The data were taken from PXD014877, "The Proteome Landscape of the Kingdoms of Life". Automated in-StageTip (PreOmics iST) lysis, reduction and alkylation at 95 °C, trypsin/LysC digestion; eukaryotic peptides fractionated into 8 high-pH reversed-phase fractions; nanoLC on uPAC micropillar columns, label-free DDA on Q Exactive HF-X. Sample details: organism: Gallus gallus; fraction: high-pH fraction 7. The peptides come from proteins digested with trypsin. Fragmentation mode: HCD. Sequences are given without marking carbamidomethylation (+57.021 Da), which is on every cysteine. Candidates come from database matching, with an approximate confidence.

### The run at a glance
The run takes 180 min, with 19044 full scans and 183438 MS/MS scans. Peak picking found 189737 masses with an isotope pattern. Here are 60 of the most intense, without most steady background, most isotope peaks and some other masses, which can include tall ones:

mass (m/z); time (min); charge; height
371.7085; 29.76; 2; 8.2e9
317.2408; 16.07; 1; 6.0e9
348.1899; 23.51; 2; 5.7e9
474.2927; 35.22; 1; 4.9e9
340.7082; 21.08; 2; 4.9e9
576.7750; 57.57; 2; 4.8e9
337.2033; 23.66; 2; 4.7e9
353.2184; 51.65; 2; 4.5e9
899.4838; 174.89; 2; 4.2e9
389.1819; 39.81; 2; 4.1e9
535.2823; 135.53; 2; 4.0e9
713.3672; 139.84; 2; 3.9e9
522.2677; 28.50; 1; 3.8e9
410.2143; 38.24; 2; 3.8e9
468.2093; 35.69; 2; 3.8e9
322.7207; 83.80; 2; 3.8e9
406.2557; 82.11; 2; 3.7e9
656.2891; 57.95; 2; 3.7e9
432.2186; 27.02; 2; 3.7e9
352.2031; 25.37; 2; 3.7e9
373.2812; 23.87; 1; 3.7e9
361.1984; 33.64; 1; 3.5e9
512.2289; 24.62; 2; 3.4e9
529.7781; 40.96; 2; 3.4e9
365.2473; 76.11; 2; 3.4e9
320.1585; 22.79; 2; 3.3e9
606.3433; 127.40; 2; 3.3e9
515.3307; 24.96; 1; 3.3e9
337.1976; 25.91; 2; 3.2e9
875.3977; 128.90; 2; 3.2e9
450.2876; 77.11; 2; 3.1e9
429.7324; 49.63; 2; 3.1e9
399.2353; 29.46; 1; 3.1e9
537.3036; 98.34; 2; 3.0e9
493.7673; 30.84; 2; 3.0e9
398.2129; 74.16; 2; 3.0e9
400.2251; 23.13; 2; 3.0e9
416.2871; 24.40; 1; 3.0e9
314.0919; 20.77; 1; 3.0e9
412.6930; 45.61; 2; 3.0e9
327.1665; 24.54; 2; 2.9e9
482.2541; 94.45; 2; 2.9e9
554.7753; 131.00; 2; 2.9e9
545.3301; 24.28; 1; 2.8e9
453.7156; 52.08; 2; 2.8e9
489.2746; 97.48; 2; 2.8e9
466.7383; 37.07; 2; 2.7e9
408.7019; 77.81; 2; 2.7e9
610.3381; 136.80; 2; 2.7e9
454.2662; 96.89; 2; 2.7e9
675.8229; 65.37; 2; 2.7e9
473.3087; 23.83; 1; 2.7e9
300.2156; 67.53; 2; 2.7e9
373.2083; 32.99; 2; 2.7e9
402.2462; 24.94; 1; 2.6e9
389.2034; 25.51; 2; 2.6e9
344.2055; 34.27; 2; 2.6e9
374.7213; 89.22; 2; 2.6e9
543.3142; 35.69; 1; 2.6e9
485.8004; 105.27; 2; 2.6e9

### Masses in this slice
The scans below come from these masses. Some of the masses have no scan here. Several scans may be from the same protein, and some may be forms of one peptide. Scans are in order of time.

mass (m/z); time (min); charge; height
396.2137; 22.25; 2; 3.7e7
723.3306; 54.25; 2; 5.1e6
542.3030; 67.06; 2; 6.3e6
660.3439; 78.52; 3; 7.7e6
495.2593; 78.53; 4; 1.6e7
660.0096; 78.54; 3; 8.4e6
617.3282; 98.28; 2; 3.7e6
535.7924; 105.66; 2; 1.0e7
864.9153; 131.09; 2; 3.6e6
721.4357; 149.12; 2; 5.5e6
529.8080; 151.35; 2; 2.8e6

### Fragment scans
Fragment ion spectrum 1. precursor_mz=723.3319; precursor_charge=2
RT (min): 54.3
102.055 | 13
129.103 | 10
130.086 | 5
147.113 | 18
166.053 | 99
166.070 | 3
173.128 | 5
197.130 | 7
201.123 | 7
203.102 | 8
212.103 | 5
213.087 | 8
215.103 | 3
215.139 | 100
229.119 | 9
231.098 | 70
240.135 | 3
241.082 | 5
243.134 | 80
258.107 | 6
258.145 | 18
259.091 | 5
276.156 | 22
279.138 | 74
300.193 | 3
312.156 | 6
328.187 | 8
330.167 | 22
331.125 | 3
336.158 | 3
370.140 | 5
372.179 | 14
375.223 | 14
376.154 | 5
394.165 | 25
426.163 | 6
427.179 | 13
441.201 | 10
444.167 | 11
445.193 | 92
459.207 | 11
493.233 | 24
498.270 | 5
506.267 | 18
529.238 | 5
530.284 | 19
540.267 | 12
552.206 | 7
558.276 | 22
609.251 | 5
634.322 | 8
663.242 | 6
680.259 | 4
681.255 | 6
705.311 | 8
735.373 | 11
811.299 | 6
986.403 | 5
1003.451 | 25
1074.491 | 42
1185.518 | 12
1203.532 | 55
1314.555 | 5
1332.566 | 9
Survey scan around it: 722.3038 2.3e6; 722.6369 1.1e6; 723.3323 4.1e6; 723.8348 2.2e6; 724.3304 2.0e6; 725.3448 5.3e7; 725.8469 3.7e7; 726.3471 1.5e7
Peak labels: none made
Candidate sequences: unknown

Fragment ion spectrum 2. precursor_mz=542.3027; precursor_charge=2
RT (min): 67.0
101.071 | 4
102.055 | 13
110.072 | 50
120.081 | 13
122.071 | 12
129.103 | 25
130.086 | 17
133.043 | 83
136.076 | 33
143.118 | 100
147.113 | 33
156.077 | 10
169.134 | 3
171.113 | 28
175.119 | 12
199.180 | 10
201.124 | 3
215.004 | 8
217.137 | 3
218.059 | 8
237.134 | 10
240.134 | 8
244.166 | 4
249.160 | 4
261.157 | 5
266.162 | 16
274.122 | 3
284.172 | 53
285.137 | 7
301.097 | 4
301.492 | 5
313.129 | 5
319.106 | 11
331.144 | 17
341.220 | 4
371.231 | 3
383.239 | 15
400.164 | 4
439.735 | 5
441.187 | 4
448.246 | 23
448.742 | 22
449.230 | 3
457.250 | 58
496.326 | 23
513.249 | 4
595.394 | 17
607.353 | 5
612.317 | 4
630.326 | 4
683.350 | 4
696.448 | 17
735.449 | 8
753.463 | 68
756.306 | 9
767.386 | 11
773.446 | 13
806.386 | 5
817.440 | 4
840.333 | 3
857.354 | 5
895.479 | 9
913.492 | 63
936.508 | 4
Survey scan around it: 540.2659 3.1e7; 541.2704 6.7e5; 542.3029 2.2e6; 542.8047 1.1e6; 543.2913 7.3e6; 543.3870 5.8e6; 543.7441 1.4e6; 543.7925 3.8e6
Peak labels:
- 147.113: y1
- 284.172: y2
- 383.239: y3
- 496.326: y4
- 595.394: y5
- 696.448: y6
- 753.463: y7
- 913.492: y8
- 457.250: y8 2+
- 171.113: b2
- 331.144: b3
- 129.103: y1-H2O
- 130.086: y1-NH3
- 266.162: y2-H2O
- 735.449: y7-H2O
- 895.479: y8-H2O
- 448.246: y8-H2O 2+
- 448.742: y8-NH3 2+
- 683.350: b7-H2O
- 143.118: a2
- 201.124: int TV
- 218.059: int CG
- 237.134: int VH
- 274.122: int LC
- 301.097: int CGT-H2O
- 319.106: int CGT
- 371.231: int GTVL
- 110.072: immonium H
- 133.043: immonium C(cam)
Candidate sequences:
#1 GLCGTVLVHK, 0.99

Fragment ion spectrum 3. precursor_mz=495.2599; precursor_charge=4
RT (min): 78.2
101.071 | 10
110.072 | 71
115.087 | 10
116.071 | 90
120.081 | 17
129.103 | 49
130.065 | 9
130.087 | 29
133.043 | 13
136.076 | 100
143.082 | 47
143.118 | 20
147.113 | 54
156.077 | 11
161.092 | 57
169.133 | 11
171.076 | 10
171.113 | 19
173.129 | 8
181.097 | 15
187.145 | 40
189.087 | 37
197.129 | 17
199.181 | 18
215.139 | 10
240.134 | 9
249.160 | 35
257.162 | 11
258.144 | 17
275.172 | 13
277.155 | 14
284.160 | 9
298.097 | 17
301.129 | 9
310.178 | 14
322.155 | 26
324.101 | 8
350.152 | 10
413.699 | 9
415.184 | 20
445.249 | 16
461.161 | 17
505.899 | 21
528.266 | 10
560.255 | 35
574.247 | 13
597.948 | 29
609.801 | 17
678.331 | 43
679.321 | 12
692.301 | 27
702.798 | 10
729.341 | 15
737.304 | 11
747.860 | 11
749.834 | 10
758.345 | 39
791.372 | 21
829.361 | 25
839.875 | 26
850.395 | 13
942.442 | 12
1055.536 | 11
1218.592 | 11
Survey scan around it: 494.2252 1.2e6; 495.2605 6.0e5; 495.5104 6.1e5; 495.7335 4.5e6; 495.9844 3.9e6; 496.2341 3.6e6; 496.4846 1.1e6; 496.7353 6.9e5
Peak labels:
- 147.113: y1
- 747.860: y16 2+
- 791.372: y17 2+
- 171.113: b2
- 129.103: y1-H2O
- 130.087: y1-NH3
- 1218.592: y12-H2O
- 609.801: y12-H2O 2+
- 143.118: a2
- 240.134: int LSG-H2O
- 258.144: int LSG
- 110.072: immonium H
- 136.076: immonium Y
Candidate sequences:
#1 VALLSGGGSGHEPAHAGYIGK, 0.60
#2 KSDQDAFKASGEKPITQK, 0.05
#3 none of these, 0.35
The fragments do not clearly separate these candidates.

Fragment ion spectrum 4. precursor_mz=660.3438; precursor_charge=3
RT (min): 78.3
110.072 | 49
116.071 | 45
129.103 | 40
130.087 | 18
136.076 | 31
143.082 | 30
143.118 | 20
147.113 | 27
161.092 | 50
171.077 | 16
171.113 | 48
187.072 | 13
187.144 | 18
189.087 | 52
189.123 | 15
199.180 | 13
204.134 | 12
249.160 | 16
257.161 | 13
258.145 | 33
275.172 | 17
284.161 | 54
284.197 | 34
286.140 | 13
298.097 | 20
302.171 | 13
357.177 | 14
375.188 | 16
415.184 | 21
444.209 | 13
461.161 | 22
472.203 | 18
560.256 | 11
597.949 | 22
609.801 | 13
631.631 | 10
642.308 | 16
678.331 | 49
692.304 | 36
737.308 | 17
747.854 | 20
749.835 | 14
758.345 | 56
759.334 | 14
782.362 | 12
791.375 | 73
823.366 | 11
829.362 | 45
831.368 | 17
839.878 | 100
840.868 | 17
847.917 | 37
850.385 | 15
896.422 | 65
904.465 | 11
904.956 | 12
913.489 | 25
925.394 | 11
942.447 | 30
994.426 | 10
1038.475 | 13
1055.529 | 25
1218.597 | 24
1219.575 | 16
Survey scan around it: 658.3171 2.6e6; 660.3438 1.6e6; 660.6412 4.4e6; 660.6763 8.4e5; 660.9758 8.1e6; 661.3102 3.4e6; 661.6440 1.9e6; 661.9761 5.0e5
Peak labels:
- 147.113: y1
- 204.134: y2
- 913.489: y9
- 747.854: y16 2+
- 791.375: y17 2+
- 847.917: y18 2+
- 904.465: y19 2+
- 171.113: b2
- 284.197: b3
- 129.103: y1-H2O
- 130.087: y1-NH3
- 1218.597: y12-H2O
- 609.801: y12-H2O 2+
- 143.118: a2
- 258.145: int LSG
- 110.072: immonium H
- 136.076: immonium Y
Candidate sequences:
#1 VALLSGGGSGHEPAHAGYIGK with an M+1 precursor, 0.90

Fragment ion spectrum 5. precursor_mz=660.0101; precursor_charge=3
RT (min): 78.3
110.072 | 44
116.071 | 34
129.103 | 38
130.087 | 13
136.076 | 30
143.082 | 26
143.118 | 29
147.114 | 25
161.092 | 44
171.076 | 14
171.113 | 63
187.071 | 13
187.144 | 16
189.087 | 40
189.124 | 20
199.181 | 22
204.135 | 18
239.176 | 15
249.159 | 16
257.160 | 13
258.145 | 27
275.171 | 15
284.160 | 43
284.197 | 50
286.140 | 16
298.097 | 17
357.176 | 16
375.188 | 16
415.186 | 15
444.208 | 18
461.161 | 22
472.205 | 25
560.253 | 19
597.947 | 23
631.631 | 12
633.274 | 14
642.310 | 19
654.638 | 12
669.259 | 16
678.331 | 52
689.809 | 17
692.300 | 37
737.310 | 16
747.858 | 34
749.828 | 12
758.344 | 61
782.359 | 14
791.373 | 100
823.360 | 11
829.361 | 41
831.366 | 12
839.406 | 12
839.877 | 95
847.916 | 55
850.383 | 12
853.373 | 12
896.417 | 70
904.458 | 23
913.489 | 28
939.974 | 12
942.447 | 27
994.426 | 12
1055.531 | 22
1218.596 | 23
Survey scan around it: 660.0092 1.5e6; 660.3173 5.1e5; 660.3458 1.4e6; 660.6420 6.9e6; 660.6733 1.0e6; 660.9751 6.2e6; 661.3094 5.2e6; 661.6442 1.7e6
Peak labels:
- 147.114: y1
- 204.135: y2
- 913.489: y9
- 747.858: y16 2+
- 791.373: y17 2+
- 847.916: y18 2+
- 904.458: y19 2+
- 939.974: y20 2+
- 171.113: b2
- 284.197: b3
- 129.103: y1-H2O
- 130.087: y1-NH3
- 1218.596: y12-H2O
- 839.406: y18-NH3 2+
- 143.118: a2
- 258.145: int LSG
- 110.072: immonium H
- 136.076: immonium Y
Candidate sequences:
#1 VALLSGGGSGHEPAHAGYIGK, 0.90
Looks chimeric with: STLYCHYLLHCQEQK (3+, m/z 660.64): b2 189.087, y2 275.171, y5 692.300, y6 829.361, y7 942.447, y8 1055.531

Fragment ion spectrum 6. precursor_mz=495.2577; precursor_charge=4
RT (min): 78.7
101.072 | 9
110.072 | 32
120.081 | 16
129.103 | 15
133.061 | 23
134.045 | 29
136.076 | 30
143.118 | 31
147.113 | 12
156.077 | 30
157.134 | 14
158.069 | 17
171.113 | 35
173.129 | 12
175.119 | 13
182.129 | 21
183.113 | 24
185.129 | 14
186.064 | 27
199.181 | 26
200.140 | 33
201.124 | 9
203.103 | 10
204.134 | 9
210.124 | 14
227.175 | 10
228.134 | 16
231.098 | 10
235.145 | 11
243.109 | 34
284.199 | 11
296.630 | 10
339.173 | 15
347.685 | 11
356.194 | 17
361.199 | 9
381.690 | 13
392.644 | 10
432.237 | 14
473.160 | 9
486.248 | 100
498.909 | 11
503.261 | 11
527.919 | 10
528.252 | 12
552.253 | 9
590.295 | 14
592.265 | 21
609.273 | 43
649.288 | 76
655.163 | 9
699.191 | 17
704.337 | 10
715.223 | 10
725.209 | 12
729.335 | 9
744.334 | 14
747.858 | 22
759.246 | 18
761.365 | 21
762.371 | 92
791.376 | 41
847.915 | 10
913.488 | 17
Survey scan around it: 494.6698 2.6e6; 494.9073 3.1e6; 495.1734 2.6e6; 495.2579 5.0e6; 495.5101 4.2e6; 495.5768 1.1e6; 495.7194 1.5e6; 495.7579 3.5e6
Same neutral mass as scan 5, at another charge and at about the same time. The peaks in common include scan 5's b2, b3, y1, y2, y9, y16 2+, y17 2+ and y18 2+.
Peak labels:
- 147.113: y1
- 204.134: y2
- 913.488: y9
- 590.295: y11 2+
- 747.858: y16 2+
- 498.909: y16 3+
- 791.376: y17 2+
- 527.919: y17 3+
- 847.915: y18 2+
- 171.113: b2
- 284.199: b3
- 129.103: y1-H2O
- 143.118: a2
- 110.072: immonium H
- 136.076: immonium Y
- 528.252: y17 3+ M+1
Candidate sequences:
#1 VALLSGGGSGHEPAHAGYIGK, 0.90

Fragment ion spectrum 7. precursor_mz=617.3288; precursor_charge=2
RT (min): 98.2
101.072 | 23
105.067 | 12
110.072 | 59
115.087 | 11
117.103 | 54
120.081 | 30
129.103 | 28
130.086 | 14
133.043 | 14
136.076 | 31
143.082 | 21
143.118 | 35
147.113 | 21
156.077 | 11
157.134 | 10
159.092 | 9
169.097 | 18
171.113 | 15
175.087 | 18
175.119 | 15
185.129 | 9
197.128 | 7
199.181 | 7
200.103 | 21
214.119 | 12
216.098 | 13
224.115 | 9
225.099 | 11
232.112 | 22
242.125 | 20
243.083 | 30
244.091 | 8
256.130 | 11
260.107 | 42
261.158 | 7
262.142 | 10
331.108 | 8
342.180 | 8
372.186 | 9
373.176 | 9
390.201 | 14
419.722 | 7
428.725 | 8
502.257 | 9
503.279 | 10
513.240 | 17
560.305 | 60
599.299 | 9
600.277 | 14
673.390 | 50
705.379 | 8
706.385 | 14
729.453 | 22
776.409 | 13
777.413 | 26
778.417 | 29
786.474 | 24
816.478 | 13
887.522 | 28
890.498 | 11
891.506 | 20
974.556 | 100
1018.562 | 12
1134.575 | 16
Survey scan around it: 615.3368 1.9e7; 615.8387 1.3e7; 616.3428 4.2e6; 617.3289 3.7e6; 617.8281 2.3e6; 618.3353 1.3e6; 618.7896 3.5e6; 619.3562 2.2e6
Peak labels:
- 147.113: y1
- 262.142: y2
- 390.201: y3
- 503.279: y4
- 560.305: y5
- 673.390: y6
- 786.474: y7
- 887.522: y8
- 974.556: y9
- 260.107: b2
- 129.103: y1-H2O
- 130.086: y1-NH3
- 372.186: y3-H2O
- 373.176: y3-NH3
- 232.112: a2
- 101.072: immonium Q
- 133.043: immonium C(cam)
Candidate sequences:
#1 VCSTLLGLQDK, 0.99

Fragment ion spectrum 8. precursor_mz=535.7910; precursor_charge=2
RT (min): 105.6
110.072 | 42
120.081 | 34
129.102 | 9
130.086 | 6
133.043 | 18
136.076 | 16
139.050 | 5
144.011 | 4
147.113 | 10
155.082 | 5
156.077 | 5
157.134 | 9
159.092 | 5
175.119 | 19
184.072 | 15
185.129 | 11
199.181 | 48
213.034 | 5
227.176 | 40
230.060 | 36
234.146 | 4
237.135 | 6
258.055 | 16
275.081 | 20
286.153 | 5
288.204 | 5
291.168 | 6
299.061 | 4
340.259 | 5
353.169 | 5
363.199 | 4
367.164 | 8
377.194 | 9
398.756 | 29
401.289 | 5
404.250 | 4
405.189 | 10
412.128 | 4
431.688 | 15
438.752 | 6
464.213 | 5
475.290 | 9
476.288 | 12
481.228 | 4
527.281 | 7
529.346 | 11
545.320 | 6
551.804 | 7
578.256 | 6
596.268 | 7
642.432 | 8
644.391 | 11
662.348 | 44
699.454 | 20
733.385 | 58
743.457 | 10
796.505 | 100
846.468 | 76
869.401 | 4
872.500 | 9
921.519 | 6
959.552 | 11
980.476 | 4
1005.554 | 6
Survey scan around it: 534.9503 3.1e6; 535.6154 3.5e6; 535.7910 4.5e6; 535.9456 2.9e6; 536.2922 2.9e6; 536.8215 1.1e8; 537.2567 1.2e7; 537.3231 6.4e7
Peak labels:
- 175.119: y1
- 288.204: y2
- 401.289: y3
- 529.346: y4
- 642.432: y5
- 699.454: y6
- 796.505: y7
- 398.756: y7 2+
- 275.081: b2
- 258.055: b2-NH3
- 412.128: b4-NH3
- 133.043: a1
- 527.281: p-NH3 2+
Candidate sequences:
#1 CNPGLQLLR, 0.99

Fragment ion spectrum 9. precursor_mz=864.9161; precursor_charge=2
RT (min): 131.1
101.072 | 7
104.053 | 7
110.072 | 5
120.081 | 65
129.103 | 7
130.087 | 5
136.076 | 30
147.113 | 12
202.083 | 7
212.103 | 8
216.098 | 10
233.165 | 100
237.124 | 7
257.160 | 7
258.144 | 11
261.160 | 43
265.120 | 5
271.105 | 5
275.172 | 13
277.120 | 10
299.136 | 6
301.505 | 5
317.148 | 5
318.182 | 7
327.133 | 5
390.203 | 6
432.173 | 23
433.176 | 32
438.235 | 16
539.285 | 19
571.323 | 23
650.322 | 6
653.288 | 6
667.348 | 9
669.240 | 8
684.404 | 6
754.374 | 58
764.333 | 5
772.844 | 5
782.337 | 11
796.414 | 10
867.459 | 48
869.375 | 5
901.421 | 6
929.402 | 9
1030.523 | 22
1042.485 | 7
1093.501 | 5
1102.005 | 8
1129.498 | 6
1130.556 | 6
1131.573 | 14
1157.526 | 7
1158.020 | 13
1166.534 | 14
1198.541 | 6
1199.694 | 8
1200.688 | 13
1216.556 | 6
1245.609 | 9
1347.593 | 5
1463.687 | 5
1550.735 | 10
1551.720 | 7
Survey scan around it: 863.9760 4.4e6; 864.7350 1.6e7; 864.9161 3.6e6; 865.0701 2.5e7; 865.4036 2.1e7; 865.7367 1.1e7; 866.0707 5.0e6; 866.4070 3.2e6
Peak labels: none made
Candidate sequences: no confident match

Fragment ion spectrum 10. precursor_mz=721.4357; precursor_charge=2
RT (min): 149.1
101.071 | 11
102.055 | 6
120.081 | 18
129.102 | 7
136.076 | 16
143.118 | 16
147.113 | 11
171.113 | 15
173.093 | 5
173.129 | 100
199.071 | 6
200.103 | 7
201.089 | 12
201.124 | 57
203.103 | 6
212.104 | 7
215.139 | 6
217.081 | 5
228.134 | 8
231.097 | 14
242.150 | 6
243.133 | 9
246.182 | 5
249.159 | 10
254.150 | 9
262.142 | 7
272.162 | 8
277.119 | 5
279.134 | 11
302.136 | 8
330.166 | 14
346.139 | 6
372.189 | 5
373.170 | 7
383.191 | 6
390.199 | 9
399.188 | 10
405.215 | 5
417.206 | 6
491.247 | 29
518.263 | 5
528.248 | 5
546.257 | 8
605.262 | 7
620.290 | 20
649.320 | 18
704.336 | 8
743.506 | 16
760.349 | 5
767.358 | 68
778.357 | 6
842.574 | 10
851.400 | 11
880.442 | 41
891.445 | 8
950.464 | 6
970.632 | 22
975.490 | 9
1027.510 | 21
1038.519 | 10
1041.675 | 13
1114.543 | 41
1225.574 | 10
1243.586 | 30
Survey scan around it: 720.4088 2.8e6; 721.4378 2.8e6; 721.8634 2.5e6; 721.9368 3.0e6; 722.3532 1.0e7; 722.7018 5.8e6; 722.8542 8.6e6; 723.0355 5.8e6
Peak labels:
- 147.113: y1
- 246.182: y2
- 743.506: y7
- 842.574: y8
- 970.632: y10
- 1041.675: y11
- 171.113: b2
- 272.162: b3
- 129.102: y1-H2O
- 254.150: b3-H2O
- 383.191: b4-H2O
- 143.118: a2
- 102.055: immonium E
Candidate sequences:
#1 AVTEAGAVGTLLIVK, 0.90

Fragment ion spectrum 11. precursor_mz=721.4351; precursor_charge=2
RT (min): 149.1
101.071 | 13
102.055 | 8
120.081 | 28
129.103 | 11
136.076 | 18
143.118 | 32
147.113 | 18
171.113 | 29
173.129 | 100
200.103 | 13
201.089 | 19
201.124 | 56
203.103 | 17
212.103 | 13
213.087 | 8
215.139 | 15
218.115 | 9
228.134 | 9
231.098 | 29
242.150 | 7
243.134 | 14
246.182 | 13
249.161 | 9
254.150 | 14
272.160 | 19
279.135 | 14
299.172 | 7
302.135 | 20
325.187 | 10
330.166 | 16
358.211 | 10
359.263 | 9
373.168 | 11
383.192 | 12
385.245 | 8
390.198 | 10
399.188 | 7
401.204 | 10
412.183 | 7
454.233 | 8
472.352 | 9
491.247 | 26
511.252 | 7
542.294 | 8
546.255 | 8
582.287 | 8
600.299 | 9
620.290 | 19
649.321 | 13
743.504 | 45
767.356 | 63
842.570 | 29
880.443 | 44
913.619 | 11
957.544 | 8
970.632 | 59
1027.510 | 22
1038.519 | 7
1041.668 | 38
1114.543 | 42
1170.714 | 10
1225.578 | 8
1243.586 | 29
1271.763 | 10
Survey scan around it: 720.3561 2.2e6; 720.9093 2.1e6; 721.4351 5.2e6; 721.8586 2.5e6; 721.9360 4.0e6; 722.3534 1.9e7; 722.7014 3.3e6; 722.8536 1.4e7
The same precursor as scan 10 and at about the same time. The peaks in common include that scan's b2, b3, y1, y2, y7, y8, y10 and y11.
Peak labels:
- 147.113: y1
- 246.182: y2
- 359.263: y3
- 472.352: y4
- 743.504: y7
- 842.570: y8
- 913.619: y9
- 970.632: y10
- 1041.668: y11
- 1170.714: y12
- 1271.763: y13
- 171.113: b2
- 272.160: b3
- 401.204: b4
- 600.299: b7
- 129.103: y1-H2O
- 254.150: b3-H2O
- 383.192: b4-H2O
- 454.233: b5-H2O
- 511.252: b6-H2O
- 582.287: b7-H2O
- 143.118: a2
- 200.103: int AGA
- 228.134: int GAV
- 299.172: int AGAV
- 302.135: int TEA
- 330.166: int VTE
- 385.245: int GTLL
- 102.055: immonium E
Candidate sequences:
#1 AVTEAGAVGTLLIVK, 0.99

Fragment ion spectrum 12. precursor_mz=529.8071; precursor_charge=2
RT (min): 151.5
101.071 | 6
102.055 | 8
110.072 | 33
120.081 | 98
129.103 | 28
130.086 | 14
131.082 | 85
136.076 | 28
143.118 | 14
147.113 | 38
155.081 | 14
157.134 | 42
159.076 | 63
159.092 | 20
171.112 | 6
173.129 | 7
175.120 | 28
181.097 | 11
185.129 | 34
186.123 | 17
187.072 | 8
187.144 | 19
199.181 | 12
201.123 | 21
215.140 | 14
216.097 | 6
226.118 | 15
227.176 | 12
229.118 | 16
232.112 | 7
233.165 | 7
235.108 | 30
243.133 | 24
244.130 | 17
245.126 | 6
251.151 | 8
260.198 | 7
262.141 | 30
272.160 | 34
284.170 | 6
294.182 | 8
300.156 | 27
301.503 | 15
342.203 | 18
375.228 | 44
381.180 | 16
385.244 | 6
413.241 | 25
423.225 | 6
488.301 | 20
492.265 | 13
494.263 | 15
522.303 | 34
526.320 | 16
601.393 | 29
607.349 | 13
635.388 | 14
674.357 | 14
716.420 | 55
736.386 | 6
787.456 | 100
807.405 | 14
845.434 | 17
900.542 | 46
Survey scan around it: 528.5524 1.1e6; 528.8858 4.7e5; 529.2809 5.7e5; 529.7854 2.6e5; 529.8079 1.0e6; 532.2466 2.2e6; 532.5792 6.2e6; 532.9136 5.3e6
Peak labels:
- 147.113: y1
- 262.141: y2
- 375.228: y3
- 601.393: y5
- 716.420: y6
- 787.456: y7
- 900.542: y8
- 159.076: b2
- 272.160: b3
- 129.103: y1-H2O
- 130.086: y1-NH3
- 244.130: y2-H2O
- 131.082: a2
- 300.156: int LAD
- 342.203: int DLL
- 413.241: int LADL
Candidate sequences:
#1 SALADLLLDK, 0.99

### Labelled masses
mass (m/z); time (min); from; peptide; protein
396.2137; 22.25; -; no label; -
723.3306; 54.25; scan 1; no label; -
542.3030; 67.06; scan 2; GLCGTVLVHK; TKFC
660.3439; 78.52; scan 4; VALLSGGGSGHEPAHAGYIGK with an M+1 precursor; TKFC
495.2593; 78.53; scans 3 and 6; VALLSGGGSGHEPAHAGYIGK; TKFC
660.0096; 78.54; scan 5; VALLSGGGSGHEPAHAGYIGK; TKFC
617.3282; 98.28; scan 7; VCSTLLGLQDK; TKFC
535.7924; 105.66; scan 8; CNPGLQLLR; TKFC
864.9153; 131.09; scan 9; no label; -
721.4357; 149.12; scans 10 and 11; AVTEAGAVGTLLIVK; TKFC
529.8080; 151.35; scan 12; SALADLLLDK; TKFC

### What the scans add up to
- Scans 2, 4, 5, 6, 7, 8, 10, 11 and 12: 6 peptides of Triokinase/FMN cyclase (TKFC, A0A8V0ZBY4). These scans cover residues 25-33, 50-70, 96-110, 154-163, 382-392 and 495-504 of its 638 residues. Scan 3 may belong here too.